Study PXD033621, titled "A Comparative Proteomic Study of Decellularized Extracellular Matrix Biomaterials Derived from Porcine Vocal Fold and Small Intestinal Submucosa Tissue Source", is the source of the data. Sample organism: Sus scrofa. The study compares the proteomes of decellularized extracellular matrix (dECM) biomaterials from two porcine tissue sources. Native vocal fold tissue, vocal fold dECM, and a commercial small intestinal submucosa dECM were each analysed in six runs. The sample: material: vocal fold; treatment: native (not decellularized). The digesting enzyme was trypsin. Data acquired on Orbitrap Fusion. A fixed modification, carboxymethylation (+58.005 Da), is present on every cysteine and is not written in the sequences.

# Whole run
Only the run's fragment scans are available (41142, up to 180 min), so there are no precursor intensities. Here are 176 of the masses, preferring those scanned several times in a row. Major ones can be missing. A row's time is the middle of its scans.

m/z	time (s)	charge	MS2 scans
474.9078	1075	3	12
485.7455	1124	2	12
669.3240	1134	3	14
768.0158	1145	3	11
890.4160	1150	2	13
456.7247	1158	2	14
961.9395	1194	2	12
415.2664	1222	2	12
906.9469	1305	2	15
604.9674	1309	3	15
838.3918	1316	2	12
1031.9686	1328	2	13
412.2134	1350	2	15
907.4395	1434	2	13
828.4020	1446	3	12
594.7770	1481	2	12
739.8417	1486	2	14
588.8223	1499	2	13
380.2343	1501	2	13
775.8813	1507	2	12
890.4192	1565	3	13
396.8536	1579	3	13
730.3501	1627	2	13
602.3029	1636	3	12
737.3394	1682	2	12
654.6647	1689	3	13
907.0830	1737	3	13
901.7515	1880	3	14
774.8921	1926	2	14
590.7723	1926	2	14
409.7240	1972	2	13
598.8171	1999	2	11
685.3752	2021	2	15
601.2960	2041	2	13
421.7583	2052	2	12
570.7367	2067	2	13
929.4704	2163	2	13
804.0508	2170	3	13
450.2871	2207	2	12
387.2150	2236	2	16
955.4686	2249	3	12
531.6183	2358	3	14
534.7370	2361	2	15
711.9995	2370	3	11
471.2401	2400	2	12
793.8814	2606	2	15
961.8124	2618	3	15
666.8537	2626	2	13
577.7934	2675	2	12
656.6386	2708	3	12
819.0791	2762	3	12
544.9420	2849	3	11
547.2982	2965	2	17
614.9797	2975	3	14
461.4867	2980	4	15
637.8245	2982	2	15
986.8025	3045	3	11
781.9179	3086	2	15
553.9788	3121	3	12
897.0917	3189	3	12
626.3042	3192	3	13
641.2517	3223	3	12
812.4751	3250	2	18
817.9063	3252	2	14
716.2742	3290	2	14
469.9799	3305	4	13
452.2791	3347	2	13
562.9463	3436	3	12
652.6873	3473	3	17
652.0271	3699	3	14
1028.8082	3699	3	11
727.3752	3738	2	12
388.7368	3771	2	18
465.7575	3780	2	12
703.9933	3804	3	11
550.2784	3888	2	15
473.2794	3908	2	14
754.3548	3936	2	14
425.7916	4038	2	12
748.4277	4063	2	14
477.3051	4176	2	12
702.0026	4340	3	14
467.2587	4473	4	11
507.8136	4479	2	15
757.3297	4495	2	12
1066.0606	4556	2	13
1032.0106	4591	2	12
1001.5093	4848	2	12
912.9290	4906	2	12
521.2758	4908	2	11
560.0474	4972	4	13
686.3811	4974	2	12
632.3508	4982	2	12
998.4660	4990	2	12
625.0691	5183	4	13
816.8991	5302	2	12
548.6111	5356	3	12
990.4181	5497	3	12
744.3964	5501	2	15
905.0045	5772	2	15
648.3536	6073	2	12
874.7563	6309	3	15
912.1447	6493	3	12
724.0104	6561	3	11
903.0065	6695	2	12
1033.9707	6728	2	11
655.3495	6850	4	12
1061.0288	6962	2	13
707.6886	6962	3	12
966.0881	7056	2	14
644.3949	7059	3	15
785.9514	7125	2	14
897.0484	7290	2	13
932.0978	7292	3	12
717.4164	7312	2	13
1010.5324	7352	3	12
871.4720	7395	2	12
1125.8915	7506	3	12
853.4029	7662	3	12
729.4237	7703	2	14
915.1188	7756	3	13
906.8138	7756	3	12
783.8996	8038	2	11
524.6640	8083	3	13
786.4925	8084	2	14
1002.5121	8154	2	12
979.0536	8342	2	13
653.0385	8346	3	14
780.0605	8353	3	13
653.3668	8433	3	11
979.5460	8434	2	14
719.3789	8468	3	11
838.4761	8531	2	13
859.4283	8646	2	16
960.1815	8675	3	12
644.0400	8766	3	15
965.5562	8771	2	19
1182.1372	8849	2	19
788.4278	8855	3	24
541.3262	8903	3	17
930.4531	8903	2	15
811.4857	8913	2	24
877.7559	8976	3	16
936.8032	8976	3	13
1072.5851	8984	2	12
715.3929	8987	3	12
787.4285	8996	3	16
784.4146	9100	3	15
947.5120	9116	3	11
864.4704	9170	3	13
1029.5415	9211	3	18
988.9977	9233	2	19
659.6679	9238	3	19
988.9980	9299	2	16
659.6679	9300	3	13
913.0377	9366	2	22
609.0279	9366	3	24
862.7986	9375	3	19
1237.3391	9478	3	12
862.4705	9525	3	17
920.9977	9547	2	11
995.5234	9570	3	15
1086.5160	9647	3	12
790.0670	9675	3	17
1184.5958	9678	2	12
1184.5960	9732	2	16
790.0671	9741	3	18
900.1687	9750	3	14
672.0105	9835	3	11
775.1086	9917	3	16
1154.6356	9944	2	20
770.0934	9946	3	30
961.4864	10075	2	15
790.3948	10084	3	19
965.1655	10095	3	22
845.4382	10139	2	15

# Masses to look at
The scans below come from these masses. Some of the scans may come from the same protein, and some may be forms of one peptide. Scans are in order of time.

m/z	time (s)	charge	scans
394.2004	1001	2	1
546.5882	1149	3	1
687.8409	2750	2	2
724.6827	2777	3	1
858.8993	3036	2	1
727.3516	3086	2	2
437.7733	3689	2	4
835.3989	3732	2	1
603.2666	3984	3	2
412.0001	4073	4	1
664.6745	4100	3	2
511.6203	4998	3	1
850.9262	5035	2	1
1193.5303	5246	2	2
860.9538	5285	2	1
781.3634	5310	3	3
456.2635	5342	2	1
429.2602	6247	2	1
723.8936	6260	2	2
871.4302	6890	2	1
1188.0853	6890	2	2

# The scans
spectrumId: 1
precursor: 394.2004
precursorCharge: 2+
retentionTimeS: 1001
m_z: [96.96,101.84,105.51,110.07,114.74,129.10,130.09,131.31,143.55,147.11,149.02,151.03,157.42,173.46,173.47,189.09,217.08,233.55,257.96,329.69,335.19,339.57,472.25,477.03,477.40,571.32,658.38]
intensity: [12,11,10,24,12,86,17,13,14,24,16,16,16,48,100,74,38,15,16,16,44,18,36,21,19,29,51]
Putative peptide: SEVHTSK
Match probability: 85%
Could also be: n/a
Ions assigned:
m/z 110.07: imm(H)
m/z 129.10: y1-H2O
m/z 130.09: y1-NH3
m/z 147.11: y1
m/z 189.09: a2
m/z 217.08: b2
m/z 335.19: y3
m/z 472.25: y4
m/z 571.32: y5

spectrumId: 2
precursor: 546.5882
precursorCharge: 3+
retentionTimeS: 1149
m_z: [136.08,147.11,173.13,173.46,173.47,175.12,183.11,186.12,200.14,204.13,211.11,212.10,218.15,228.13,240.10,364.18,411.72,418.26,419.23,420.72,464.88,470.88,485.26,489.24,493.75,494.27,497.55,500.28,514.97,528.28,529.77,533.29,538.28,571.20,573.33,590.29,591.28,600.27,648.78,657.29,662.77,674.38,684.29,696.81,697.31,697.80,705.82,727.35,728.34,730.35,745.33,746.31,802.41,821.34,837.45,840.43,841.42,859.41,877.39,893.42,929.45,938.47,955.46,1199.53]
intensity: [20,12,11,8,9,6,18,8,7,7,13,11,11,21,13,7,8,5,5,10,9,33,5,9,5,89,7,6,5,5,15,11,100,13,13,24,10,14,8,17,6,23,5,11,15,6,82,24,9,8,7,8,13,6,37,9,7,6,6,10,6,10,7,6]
Putative peptide: LNPNDEDIHTANER
Match probability: 99%
Could also be: n/a
Ions assigned:
m/z 175.12: y1
m/z 200.14: a2
m/z 211.11: b2-NH3
m/z 228.13: b2
m/z 364.18: y6 2+
m/z 411.72: y7-H2O 2+
m/z 420.72: y7 2+
m/z 470.88: y12 3+
m/z 489.24: y4
m/z 571.20: PNDED internal
m/z 590.29: y5
m/z 600.27: y10 2+
m/z 648.78: y11-NH3 2+
m/z 657.29: y11 2+
m/z 696.81: y12-H2O 2+
m/z 697.31: y12-H2O 2+ 13C
m/z 705.82: y12 2+
m/z 727.35: y6
m/z 840.43: y7
m/z 955.46: y8
m/z 1199.53: y10

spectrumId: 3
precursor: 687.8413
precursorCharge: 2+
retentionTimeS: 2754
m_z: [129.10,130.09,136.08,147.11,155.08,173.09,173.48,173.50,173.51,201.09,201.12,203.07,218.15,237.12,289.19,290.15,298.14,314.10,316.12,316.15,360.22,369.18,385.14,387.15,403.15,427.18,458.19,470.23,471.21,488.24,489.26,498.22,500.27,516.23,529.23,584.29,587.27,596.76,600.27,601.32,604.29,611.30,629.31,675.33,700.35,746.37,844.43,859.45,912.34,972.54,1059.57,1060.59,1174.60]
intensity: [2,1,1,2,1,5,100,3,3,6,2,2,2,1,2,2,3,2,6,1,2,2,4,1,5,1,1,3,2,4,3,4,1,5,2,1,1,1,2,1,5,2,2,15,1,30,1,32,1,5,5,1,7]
Putative peptide: AEDSLLAADEAAAK
Match probability: 99%
Could also be: n/a
Ions assigned:
m/z 129.10: y1-H2O
m/z 130.09: y1-NH3
m/z 147.11: y1
m/z 173.09: a2
m/z 201.09: b2
m/z 201.12: y2-NH3
m/z 203.07: DS internal
m/z 218.15: y2
m/z 289.19: y3
m/z 298.14: DSL-H2O internal
m/z 316.12: b3
m/z 316.15: DSL internal
m/z 360.22: y4
m/z 385.14: b4-H2O
m/z 403.15: b4
m/z 488.24: a5
m/z 489.26: y5
m/z 498.22: b5-H2O
m/z 516.23: b5
m/z 587.27: y6-NH3
m/z 601.32: a6
m/z 604.29: y6
m/z 611.30: b6-H2O
m/z 629.31: b6
m/z 675.33: y7
m/z 700.35: b7
m/z 746.37: y8
m/z 859.45: y9
m/z 972.54: y10
m/z 1059.57: y11
m/z 1174.60: y12

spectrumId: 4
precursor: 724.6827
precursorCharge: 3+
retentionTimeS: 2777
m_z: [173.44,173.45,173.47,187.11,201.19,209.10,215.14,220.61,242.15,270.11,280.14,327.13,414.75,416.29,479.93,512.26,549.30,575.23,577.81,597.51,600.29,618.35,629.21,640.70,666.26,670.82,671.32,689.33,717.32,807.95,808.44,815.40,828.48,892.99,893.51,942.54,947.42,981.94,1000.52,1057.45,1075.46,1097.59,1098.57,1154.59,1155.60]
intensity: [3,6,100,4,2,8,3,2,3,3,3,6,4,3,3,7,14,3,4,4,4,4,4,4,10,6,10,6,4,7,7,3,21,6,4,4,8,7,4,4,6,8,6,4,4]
Putative peptide: SSEAKEGEEAGPGDPLLEAASK
Match probability: 60%
Could also be: n/a
Ions assigned:
m/z 327.13: GPGD internal
m/z 414.75: y8 2+
m/z 549.30: y11 2+
m/z 577.81: y12 2+
m/z 618.35: y6
m/z 828.48: y8
m/z 1000.52: y10
m/z 1057.45: b11-H2O
m/z 1075.46: b11
m/z 1097.59: y11
m/z 1154.59: y12
m/z 1155.60: y12 13C

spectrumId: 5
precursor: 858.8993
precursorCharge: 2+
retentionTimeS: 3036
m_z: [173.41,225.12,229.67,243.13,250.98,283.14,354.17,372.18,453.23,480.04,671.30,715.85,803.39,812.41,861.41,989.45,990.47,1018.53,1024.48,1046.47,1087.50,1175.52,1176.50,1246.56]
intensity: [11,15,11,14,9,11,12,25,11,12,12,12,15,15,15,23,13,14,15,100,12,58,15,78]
Putative peptide: ELEVAEGEGGEAELER
Match probability: 90%
Could also be: n/a
Ions assigned:
m/z 225.12: b2-H2O
m/z 243.13: b2
m/z 354.17: b3-H2O
m/z 372.18: b3
m/z 453.23: b4-H2O
m/z 803.39: y7
m/z 989.45: y9
m/z 1046.47: y10
m/z 1175.52: y11
m/z 1246.56: y12

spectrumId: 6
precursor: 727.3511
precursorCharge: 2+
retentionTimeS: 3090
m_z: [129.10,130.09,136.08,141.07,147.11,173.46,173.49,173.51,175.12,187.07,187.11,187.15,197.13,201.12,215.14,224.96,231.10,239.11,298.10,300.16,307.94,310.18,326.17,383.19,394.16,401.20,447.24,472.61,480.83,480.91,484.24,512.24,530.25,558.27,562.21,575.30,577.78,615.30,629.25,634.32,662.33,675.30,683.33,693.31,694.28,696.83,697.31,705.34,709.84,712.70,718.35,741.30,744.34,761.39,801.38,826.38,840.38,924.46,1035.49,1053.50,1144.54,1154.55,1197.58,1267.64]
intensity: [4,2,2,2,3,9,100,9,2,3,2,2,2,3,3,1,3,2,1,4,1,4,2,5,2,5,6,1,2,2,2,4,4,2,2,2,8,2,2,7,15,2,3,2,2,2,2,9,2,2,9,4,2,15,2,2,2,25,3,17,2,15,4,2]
Putative peptide: ADLTEYVSQHYK
Match probability: 99%
Could also be: n/a
Ions assigned:
m/z 129.10: y1-H2O
m/z 130.09: y1-NH3
m/z 136.08: imm(Y)
m/z 147.11: y1
m/z 187.07: b2
m/z 187.11: VS internal
m/z 187.15: LT-CO internal
m/z 197.13: LT-H2O internal
m/z 215.14: LT internal
m/z 231.10: TE internal
m/z 300.16: b3
m/z 310.18: y2
m/z 383.19: b4-H2O
m/z 394.16: TEY internal
m/z 401.20: b4
m/z 447.24: y3
m/z 512.24: b5-H2O
m/z 530.25: b5
m/z 558.27: y4-NH3
m/z 577.78: y9 2+
m/z 634.32: y10 2+
m/z 662.33: y5
m/z 675.30: b6-H2O
m/z 693.31: b6
m/z 718.35: precursor-H2O 2+
m/z 761.39: y6
m/z 924.46: y7
m/z 1035.49: y8-H2O
m/z 1053.50: y8
m/z 1154.55: y9
m/z 1267.64: y10

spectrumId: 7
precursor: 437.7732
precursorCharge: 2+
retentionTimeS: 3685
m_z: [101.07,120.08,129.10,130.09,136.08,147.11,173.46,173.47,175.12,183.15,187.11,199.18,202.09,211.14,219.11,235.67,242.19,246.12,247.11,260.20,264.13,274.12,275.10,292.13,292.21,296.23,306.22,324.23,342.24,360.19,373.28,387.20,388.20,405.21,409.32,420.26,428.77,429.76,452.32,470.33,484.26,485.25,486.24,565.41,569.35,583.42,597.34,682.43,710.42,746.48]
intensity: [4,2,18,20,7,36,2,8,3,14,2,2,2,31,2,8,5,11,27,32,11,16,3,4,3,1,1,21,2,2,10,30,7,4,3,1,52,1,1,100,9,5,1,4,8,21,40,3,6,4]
Putative peptide: QYLPLIK
Match probability: 99%
Could also be: n/a
Ions assigned:
m/z 101.07: a1
m/z 129.10: y1-H2O
m/z 130.09: y1-NH3
m/z 136.08: imm(Y)
m/z 147.11: y1
m/z 183.15: LP-CO internal
m/z 211.14: LP internal
m/z 235.67: y4 2+
m/z 242.19: y2-H2O
m/z 260.20: y2
m/z 264.13: a2
m/z 274.12: b2-H2O
m/z 275.10: b2-NH3
m/z 292.13: b2
m/z 292.21: y5 2+
m/z 324.23: LPL internal
m/z 373.28: y3
m/z 387.20: b3-H2O
m/z 405.21: b3
m/z 428.77: precursor-H2O 2+
m/z 452.32: y4-H2O
m/z 470.33: y4
m/z 484.26: b4-H2O
m/z 583.42: y5
m/z 597.34: b5-H2O
m/z 710.42: b6-H2O
m/z 746.48: y6

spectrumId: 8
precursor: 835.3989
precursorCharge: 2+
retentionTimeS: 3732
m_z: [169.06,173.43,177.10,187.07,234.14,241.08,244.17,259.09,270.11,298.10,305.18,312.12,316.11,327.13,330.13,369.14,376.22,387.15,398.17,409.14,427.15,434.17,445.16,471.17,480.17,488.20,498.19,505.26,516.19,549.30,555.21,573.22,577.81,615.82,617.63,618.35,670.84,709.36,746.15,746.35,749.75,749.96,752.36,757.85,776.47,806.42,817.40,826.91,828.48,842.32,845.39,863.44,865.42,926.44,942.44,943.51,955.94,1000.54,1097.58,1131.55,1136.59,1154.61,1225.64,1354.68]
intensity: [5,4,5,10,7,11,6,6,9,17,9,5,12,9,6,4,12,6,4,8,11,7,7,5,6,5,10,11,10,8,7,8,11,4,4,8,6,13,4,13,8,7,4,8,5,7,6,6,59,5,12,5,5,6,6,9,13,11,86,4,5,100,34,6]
Putative peptide: EGEEAGPGDPLLEAASK
Match probability: 99%
Could also be: n/a
Ions assigned:
m/z 169.06: b2-H2O
m/z 187.07: b2
m/z 234.14: y2
m/z 241.08: EE-H2O internal
m/z 259.09: EE internal
m/z 270.11: PGD internal
m/z 298.10: b3-H2O
m/z 305.18: y3
m/z 312.12: EEA-H2O internal
m/z 316.11: b3
m/z 327.13: GPGD internal
m/z 330.13: EEA internal
m/z 376.22: y4
m/z 387.15: GEEA internal
m/z 427.15: b4-H2O
m/z 445.16: b4
m/z 488.20: a5
m/z 498.19: b5-H2O
m/z 505.26: y5
m/z 516.19: b5
m/z 549.30: y11 2+
m/z 555.21: b6-H2O
m/z 573.22: b6
m/z 577.81: y12 2+
m/z 618.35: y6
m/z 828.48: y8
m/z 842.32: b9
m/z 943.51: y9
m/z 1000.54: y10
m/z 1097.58: y11
m/z 1136.59: y12-H2O
m/z 1154.61: y12
m/z 1225.64: y13
m/z 1354.68: y14

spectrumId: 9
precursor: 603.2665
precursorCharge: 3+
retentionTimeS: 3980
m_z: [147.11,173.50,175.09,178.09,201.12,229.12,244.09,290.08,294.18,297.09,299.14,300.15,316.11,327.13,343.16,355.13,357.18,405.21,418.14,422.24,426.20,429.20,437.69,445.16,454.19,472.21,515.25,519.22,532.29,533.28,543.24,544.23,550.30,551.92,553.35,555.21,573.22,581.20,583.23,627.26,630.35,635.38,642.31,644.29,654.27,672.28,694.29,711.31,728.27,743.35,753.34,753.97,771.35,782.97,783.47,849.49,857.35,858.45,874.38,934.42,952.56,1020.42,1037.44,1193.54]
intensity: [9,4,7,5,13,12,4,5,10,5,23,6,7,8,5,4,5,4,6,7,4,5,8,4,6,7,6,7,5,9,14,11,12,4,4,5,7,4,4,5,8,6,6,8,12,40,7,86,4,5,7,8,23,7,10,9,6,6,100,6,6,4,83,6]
Putative peptide: VEAEDAGVYYCQQFK
Match probability: 99%
Could also be: n/a
Ions assigned:
m/z 147.11: y1
m/z 201.12: a2
m/z 229.12: b2
m/z 244.09: DAG internal
m/z 290.08: CQ internal
m/z 294.18: y2
m/z 299.14: YY-CO internal
m/z 316.11: AED internal
m/z 327.13: YY internal
m/z 343.16: DAGV internal
m/z 405.21: y3-NH3
m/z 418.14: CQQ internal
m/z 422.24: y3
m/z 429.20: b4
m/z 437.69: y6 2+
m/z 445.16: EAED internal
m/z 519.22: y7 2+
m/z 532.29: y4-H2O
m/z 533.28: y4-NH3
m/z 544.23: b5
m/z 550.30: y4
m/z 581.20: YCQQ internal
m/z 644.29: a7
m/z 654.27: b7-H2O
m/z 672.28: b7
m/z 694.29: y5-NH3
m/z 711.31: y5
m/z 753.34: b8-H2O
m/z 771.35: b8
m/z 857.35: y6-NH3
m/z 874.38: y6
m/z 934.42: b9
m/z 1020.42: y7-NH3
m/z 1037.44: y7
m/z 1193.54: y9

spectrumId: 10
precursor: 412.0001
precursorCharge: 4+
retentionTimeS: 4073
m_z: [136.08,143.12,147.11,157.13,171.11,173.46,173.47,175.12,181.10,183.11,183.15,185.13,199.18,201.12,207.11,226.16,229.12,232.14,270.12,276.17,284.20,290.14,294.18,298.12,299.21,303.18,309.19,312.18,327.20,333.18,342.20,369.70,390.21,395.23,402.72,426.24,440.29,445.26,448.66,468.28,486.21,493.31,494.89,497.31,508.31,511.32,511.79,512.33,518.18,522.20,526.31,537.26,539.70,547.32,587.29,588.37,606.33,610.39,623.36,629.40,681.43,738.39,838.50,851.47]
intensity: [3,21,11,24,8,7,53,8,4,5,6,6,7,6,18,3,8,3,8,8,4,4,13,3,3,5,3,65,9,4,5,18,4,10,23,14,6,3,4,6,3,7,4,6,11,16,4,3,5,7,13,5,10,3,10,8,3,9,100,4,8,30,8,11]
Putative peptide: AIKPTLGLIDPLHTR
Match probability: 99%
Could also be: n/a
Ions assigned:
m/z 143.12: LG-CO internal
m/z 157.13: a2
m/z 171.11: LG internal
m/z 175.12: y1
m/z 185.13: b2
m/z 201.12: ID-CO internal
m/z 207.11: y3 2+
m/z 226.16: KP internal
m/z 229.12: ID internal
m/z 276.17: y2
m/z 284.20: LGL internal
m/z 303.18: y5-H2O 2+
m/z 309.19: KPT-H2O internal
m/z 312.18: y5 2+
m/z 327.20: KPT internal
m/z 342.20: LID internal
m/z 369.70: y6 2+
m/z 426.24: y7 2+
m/z 440.29: IKPT internal
m/z 493.31: b5-H2O
m/z 526.31: y4
m/z 606.33: y5-NH3
m/z 623.36: y5
m/z 681.43: b7
m/z 738.39: y6
m/z 851.47: y7

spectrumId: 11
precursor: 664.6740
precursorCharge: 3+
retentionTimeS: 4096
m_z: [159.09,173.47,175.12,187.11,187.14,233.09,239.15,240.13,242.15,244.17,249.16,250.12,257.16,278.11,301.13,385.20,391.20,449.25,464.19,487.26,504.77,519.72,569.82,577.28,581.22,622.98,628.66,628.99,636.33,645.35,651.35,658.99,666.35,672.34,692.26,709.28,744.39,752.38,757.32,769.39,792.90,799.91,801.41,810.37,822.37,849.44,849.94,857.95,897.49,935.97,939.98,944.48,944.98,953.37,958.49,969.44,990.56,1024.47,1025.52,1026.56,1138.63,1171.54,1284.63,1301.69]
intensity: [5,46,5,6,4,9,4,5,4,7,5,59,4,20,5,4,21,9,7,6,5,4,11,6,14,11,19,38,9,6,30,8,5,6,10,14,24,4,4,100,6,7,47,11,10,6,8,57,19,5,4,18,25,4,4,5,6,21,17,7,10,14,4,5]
Putative peptide: NYLNWYLQKPGQSPQR
Match probability: 99%
Could also be: n/a
Ions assigned:
m/z 159.09: imm(W)
m/z 175.12: y1
m/z 242.15: LQ internal
m/z 250.12: a2
m/z 257.16: QK internal
m/z 278.11: b2
m/z 301.13: NW internal
m/z 385.20: y7 2+
m/z 391.20: b3
m/z 449.25: y8 2+
m/z 464.19: NWY internal
m/z 487.26: y4
m/z 504.77: y9-NH3 2+
m/z 569.82: y10 2+
m/z 577.28: YLNW internal
m/z 651.35: y11 2+
m/z 658.99: precursor-NH3 3+
m/z 672.34: y6
m/z 744.39: y12 2+
m/z 769.39: y7
m/z 792.90: y13-NH3 2+
m/z 801.41: y13 2+
m/z 849.44: y14-NH3 2+
m/z 849.94: y14-NH3 2+ 13C
m/z 857.95: y14 2+
m/z 897.49: y8
m/z 1138.63: y10
m/z 1301.69: y11

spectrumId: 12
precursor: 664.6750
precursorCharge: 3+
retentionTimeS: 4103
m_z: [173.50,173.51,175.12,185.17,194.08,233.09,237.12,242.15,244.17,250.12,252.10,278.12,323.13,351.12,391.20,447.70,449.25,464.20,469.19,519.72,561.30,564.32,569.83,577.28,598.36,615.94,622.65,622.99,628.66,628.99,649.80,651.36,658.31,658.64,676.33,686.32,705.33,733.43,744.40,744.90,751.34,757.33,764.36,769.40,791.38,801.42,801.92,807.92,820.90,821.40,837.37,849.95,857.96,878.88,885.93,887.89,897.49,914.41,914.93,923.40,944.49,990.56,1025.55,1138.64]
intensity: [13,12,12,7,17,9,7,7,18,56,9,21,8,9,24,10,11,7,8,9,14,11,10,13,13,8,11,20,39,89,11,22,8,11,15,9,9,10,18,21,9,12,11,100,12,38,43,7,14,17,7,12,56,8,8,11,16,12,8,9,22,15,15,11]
The same precursor as scan 11 and at about the same time. Shared peaks include scan 11's y8, y8 2+, y10, y10 2+, y11 2+, y12 2+, y13 2+ and y14 2+.
Putative peptide: NYLNWYLQKPGQSPQR
Match probability: 99%
Could also be: n/a
Ions assigned:
m/z 175.12: y1
m/z 250.12: a2
m/z 278.12: b2
m/z 391.20: b3
m/z 449.25: y8 2+
m/z 464.20: NWY internal
m/z 569.83: y10 2+
m/z 577.28: YLNW internal
m/z 651.36: y11 2+
m/z 744.40: y12 2+
m/z 744.90: y12 2+ 13C
m/z 769.40: y7
m/z 801.42: y13 2+
m/z 801.92: y13 2+ 13C
m/z 837.37: b6-NH3
m/z 857.96: y14 2+
m/z 897.49: y8
m/z 1025.55: y9
m/z 1138.64: y10

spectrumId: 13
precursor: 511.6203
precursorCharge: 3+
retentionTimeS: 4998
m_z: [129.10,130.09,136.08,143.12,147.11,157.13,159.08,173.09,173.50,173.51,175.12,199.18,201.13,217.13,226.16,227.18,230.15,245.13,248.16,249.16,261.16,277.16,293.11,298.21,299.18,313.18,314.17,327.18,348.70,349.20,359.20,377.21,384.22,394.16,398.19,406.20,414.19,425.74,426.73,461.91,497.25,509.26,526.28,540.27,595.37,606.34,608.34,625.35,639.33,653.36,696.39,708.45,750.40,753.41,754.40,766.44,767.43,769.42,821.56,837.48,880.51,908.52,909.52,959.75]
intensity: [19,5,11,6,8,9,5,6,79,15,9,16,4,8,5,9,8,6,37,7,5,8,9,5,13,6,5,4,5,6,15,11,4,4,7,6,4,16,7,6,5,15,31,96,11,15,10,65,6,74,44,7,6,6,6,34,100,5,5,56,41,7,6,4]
Putative peptide: KPWNVAALIYETK
Match probability: 99%
Could also be: n/a
Ions assigned:
m/z 129.10: y1-H2O
m/z 130.09: y1-NH3
m/z 136.08: imm(Y)
m/z 147.11: y1
m/z 199.18: LI-CO internal
m/z 226.16: b2
m/z 227.18: LI internal
m/z 230.15: y2-H2O
m/z 248.16: y2
m/z 249.16: IY-CO internal
m/z 277.16: IY internal
m/z 293.11: YE internal
m/z 298.21: ALI internal
m/z 313.18: b5 2+
m/z 327.18: y5 2+
m/z 348.70: b6 2+
m/z 359.20: y3-H2O
m/z 377.21: y3
m/z 394.16: YET internal
m/z 398.19: PWN internal
m/z 406.20: IYE internal
m/z 497.25: PWNV internal
m/z 509.26: b4-NH3
m/z 526.28: b4
m/z 540.27: y4
m/z 625.35: b5
m/z 639.33: PWNVAA internal
m/z 653.36: y5
m/z 696.39: b6
m/z 750.40: b7-NH3
m/z 766.44: y6
m/z 767.43: b7
m/z 837.48: y7
m/z 880.51: b8
m/z 908.52: y8

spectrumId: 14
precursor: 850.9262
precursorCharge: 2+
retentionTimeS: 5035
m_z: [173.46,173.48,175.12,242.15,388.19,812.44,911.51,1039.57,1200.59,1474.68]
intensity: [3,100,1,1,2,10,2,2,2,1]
Putative peptide: IICLCQVPQNIANR
Match probability: 99%
Could also be: n/a
Ions assigned:
m/z 175.12: y1
m/z 388.19: b3
m/z 812.44: y7
m/z 911.51: y8
m/z 1039.57: y9
m/z 1200.59: y10
m/z 1474.68: y12

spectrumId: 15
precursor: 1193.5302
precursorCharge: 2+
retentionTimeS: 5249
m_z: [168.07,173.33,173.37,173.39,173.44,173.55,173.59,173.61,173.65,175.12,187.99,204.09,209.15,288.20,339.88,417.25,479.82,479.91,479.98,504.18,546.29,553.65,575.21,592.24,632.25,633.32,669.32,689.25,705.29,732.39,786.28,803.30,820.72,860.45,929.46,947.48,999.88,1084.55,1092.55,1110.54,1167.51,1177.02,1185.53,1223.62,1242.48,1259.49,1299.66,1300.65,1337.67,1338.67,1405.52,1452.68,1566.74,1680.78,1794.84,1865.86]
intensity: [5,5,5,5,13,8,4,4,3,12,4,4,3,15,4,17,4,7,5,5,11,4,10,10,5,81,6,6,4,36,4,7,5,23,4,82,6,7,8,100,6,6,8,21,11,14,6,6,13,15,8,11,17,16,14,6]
Putative peptide: GDFSNANNNDNIYSQVSEELR
Match probability: 99%
Could also be: n/a
Ions assigned:
m/z 175.12: y1
m/z 288.20: y2
m/z 417.25: y3
m/z 504.18: b5-NH3
m/z 546.29: y4
m/z 575.21: b6-NH3
m/z 592.24: b6
m/z 633.32: y5
m/z 689.25: b7-NH3
m/z 732.39: y6
m/z 803.30: b8-NH3
m/z 860.45: y7
m/z 929.46: y8-H2O
m/z 947.48: y8
m/z 1092.55: y9-H2O
m/z 1110.54: y9
m/z 1223.62: y10
m/z 1259.49: b12-NH3
m/z 1337.67: y11
m/z 1338.67: y11 13C
m/z 1452.68: y12
m/z 1566.74: y13
m/z 1680.78: y14
m/z 1794.84: y15
m/z 1865.86: y16

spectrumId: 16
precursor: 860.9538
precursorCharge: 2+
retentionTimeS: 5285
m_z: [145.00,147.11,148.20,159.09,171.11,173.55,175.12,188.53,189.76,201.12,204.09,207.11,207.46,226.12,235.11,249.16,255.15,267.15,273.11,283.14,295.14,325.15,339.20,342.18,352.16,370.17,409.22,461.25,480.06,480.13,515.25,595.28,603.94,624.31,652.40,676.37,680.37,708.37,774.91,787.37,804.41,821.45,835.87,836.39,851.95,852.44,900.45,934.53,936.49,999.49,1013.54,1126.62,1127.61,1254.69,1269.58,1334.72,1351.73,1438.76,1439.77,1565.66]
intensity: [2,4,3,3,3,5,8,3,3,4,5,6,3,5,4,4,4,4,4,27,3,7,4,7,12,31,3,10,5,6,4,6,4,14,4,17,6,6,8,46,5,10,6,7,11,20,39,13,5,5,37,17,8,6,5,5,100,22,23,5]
Putative peptide: PGQSPQLLIYYATNR
Match probability: 99%
Could also be: n/a
Ions assigned:
m/z 175.12: y1
m/z 207.11: YA-CO internal
m/z 226.12: PQ internal
m/z 235.11: YA internal
m/z 255.15: a3
m/z 283.14: b3
m/z 339.20: PQL internal
m/z 342.18: a4
m/z 352.16: b4-H2O
m/z 370.17: b4
m/z 461.25: y4
m/z 595.28: b6
m/z 624.31: y5
m/z 676.37: y11 2+
m/z 680.37: a7
m/z 708.37: b7
m/z 774.91: y13-H2O 2+
m/z 787.37: y6
m/z 821.45: b8
m/z 851.95: precursor-H2O 2+
m/z 852.44: precursor-NH3 2+
m/z 900.45: y7
m/z 934.53: b9
m/z 1013.54: y8
m/z 1126.62: y9
m/z 1254.69: y10
m/z 1351.73: y11
m/z 1438.76: y12
m/z 1439.77: y12 13C

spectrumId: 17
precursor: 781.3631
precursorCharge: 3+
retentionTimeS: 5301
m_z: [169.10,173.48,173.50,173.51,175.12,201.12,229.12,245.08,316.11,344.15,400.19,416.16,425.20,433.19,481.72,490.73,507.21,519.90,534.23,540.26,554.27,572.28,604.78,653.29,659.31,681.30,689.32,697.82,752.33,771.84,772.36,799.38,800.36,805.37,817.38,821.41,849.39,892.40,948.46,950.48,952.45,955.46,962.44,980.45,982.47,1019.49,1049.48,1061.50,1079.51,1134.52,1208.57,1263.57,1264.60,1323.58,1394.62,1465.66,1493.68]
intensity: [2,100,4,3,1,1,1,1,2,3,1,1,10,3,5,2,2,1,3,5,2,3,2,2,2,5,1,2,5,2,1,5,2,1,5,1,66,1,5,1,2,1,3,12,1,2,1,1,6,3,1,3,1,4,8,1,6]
Putative peptide: HFSSLSGTYVEDAVPAFTPCR
Match probability: 99%
Could also be: n/a
Ions assigned:
m/z 169.10: PA internal
m/z 175.12: y1
m/z 201.12: SL internal
m/z 229.12: VE internal
m/z 245.08: ED internal
m/z 316.11: EDA internal
m/z 344.15: VED internal
m/z 400.19: b8-H2O 2+
m/z 416.16: y3-NH3
m/z 425.20: y7 2+
m/z 433.19: y3
m/z 481.72: b9-H2O 2+
m/z 490.73: b9 2+
m/z 507.21: YVED internal
m/z 534.23: y4
m/z 540.26: b10 2+
m/z 554.27: b5-H2O
m/z 572.28: b5
m/z 604.78: b11 2+
m/z 653.29: b12-H2O 2+
m/z 659.31: b6
m/z 681.30: y5
m/z 697.82: b13 2+
m/z 752.33: y6
m/z 799.38: b8-H2O
m/z 805.37: y14-NH3 2+
m/z 817.38: b8
m/z 849.39: y7
m/z 948.46: y8
m/z 952.45: a9
m/z 955.46: b18 2+
m/z 962.44: b9-H2O
m/z 980.45: b9
m/z 1019.49: y9
m/z 1061.50: b10-H2O
m/z 1079.51: b10
m/z 1134.52: y10
m/z 1208.57: b11
m/z 1263.57: y11
m/z 1323.58: b12
m/z 1394.62: b13
m/z 1493.68: b14

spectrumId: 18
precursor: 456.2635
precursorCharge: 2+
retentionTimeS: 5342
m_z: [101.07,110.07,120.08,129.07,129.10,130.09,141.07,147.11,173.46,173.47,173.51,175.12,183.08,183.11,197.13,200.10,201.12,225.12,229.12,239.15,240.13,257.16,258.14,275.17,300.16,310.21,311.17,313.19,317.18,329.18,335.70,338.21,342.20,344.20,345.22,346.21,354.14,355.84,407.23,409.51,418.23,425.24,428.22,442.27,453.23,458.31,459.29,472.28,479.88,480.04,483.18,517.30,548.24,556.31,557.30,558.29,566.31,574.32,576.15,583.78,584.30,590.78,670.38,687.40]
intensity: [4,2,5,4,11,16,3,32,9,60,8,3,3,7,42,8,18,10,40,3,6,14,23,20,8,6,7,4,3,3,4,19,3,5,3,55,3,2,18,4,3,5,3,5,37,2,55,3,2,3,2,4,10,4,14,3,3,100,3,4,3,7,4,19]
Putative peptide: (-17.03)-QLLDLAQK
Match probability: 99%
Could also be: n/a
Ions assigned:
m/z 101.07: imm(Q)
m/z 129.10: y1-H2O
m/z 130.09: y1-NH3
m/z 147.11: y1
m/z 197.13: a2
m/z 200.10: AQ internal
m/z 201.12: LD-CO internal
m/z 225.12: b2
m/z 229.12: LD internal
m/z 257.16: y2-H2O
m/z 258.14: y2-NH3
m/z 275.17: y2
m/z 300.16: DLA internal
m/z 310.21: a3
m/z 313.19: LAQ internal
m/z 329.18: y3-NH3
m/z 338.21: b3
m/z 342.20: LLD internal
m/z 344.20: y6 2+
m/z 346.21: y3
m/z 425.24: a4
m/z 428.22: DLAQ internal
m/z 442.27: y4-NH3
m/z 453.23: b4
m/z 459.29: y4
m/z 556.31: y5-H2O
m/z 557.30: y5-NH3
m/z 566.31: b5
m/z 574.32: y5
m/z 670.38: y6-NH3
m/z 687.40: y6

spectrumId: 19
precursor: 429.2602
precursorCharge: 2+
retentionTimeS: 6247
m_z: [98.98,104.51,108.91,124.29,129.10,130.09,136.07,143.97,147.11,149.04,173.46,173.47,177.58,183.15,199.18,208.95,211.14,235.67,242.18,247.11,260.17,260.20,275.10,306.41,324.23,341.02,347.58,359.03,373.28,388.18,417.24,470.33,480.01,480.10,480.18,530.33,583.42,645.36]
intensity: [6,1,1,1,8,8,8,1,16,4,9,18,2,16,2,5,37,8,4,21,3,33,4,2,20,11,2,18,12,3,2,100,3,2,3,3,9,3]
Compared with scan 7, this peptide measures about 17.03 Da lighter. Recurring here: scan 7's y1, y2, y3, y4, y4 2+ and y5. Shifted by that mass: scan 7's b2 to 275.10, b3 to 388.18.
Putative peptide: (-17.03)-QYLPLIK
Match probability: 99%
Could also be: n/a
Ions assigned:
m/z 129.10: y1-H2O
m/z 130.09: y1-NH3
m/z 136.07: imm(Y)
m/z 147.11: y1
m/z 183.15: LP-CO internal
m/z 211.14: LP internal
m/z 235.67: y4 2+
m/z 242.18: y2-H2O
m/z 247.11: a2
m/z 260.20: y2
m/z 275.10: b2
m/z 324.23: LPL internal
m/z 373.28: y3
m/z 388.18: b3
m/z 470.33: y4
m/z 583.42: y5

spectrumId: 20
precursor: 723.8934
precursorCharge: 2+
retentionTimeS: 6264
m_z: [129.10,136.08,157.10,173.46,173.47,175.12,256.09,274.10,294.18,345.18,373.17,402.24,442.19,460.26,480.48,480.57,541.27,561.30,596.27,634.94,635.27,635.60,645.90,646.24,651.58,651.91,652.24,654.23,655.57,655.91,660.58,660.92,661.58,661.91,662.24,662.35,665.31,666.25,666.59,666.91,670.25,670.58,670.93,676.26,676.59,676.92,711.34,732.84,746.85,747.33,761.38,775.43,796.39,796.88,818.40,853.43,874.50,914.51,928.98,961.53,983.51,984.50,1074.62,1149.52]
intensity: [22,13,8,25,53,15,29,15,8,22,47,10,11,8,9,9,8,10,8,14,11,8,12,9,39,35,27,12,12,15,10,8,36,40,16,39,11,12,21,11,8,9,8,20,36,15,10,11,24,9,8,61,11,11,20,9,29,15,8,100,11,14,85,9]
Putative peptide: DTGVISVLTTGLDR
Match probability: 99%
Could also be: n/a
Ions assigned:
m/z 175.12: y1
m/z 256.09: b3-H2O
m/z 274.10: b3
m/z 345.18: a4
m/z 373.17: b4
m/z 460.26: y4
m/z 561.30: y5
m/z 662.35: y6
m/z 775.43: y7
m/z 874.50: y8
m/z 961.53: y9
m/z 1074.62: y10

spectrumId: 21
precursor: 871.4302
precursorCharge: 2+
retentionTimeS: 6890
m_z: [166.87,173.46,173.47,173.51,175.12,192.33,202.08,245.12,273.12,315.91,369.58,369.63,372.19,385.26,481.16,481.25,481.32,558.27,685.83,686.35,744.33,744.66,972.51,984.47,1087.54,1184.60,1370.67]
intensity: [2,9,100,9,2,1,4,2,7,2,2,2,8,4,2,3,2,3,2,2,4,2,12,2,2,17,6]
Putative peptide: NSAVWPDPEVFDPLR
Match probability: 99%
Could also be: n/a
Ions assigned:
m/z 175.12: y1
m/z 202.08: b2
m/z 245.12: a3
m/z 273.12: b3
m/z 372.19: b4
m/z 385.26: y3
m/z 558.27: b5
m/z 685.83: y11 2+
m/z 972.51: y8
m/z 1087.54: y9
m/z 1184.60: y10
m/z 1370.67: y11

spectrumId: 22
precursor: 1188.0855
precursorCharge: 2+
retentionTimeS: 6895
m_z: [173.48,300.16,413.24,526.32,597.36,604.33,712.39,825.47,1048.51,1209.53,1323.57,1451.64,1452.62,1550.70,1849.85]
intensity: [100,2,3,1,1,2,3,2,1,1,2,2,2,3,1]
Putative peptide: AVELLADIVQNCSLEDSQIEK
Match probability: 99%
Could also be: n/a
Ions assigned:
m/z 300.16: b3
m/z 413.24: b4
m/z 526.32: b5
m/z 597.36: b6
m/z 604.33: y5
m/z 712.39: b7
m/z 825.47: b8
m/z 1048.51: y9
m/z 1209.53: y10
m/z 1323.57: y11
m/z 1451.64: y12
m/z 1550.70: y13
m/z 1849.85: y16

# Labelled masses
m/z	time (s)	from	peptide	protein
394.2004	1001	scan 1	SEVHTSK	Fibrinogen alpha chain (A0A8D1JIP8)
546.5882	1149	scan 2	LNPNDEDIHTANER	Argininosuccinate lyase (A0A8D1NM29)
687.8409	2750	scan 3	AEDSLLAADEAAAK	TPM1
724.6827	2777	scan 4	SSEAKEGEEAGPGDPLLEAASK (uncertain)	CDC37, if the peptide is right
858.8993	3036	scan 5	ELEVAEGEGGEAELER	CDC37
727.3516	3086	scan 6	ADLTEYVSQHYK	UQCRC1
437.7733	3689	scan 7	QYLPLIK	Fibrinogen alpha chain (A0A8D1JIP8)
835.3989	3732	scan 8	EGEEAGPGDPLLEAASK	CDC37
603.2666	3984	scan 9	VEAEDAGVYYCQQFK	Ig-like domain-containing protein (A0A286ZUL8)
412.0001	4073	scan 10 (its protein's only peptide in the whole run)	AIKPTLGLIDPLHTR	Hydroxyacid-oxoacid transhydrogenase, mitochondrial (A0A8D1VXQ2) (rests on one peptide)
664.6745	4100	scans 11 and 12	NYLNWYLQKPGQSPQR	a variant or close relative of Ig-like domain-containing protein (A0A286ZUL8)
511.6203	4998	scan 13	KPWNVAALIYETK	Complement component C9 (A0A8D1TYD7)
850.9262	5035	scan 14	IICLCQVPQNIANR	AARS
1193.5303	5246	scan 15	GDFSNANNNDNIYSQVSEELR	Fibrinogen alpha chain (A0A8D1JIP8)
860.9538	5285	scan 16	PGQSPQLLIYYATNR	Ig-like domain-containing protein (A0A286ZUL8)
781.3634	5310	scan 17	HFSSLSGTYVEDAVPAFTPCR	UQCRC1
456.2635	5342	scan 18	(-17.03)-QLLDLAQK	UQCRC1
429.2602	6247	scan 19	(-17.03)-QYLPLIK	Fibrinogen alpha chain (A0A8D1JIP8)
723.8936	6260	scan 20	DTGVISVLTTGLDR	CDH1
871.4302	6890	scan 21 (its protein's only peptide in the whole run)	NSAVWPDPEVFDPLR	Cytochrome P450 4B1 (A0A8D0W4K3) (rests on one peptide)
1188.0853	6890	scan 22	AVELLADIVQNCSLEDSQIEK	UQCRC1

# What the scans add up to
- Scans 1, 7, 15 and 19: 3 peptides of Fibrinogen alpha chain (A0A8D1JIP8). These scans cover residues 116-136, 220-226 and 491-497 of its 923 residues.
- Scans 5 and 8: 2 peptides of Hsp90 co-chaperone Cdc37 (CDC37, A0A8D0TK45). These scans cover residues 70-85 and 355-371 of its 380 residues. Scan 4 may belong here too.
- Scans 6, 17, 18 and 22: 4 peptides of Cytochrome b-c1 complex subunit 1, mitochondrial (UQCRC1, A0A8D1W7V9). These scans cover residues 144-164, 215-226 and 242-270 of its 527 residues.
- Scans 9, 11, 12 and 16: 3 peptides of Ig-like domain-containing protein (A0A286ZUL8) or of its close relatives.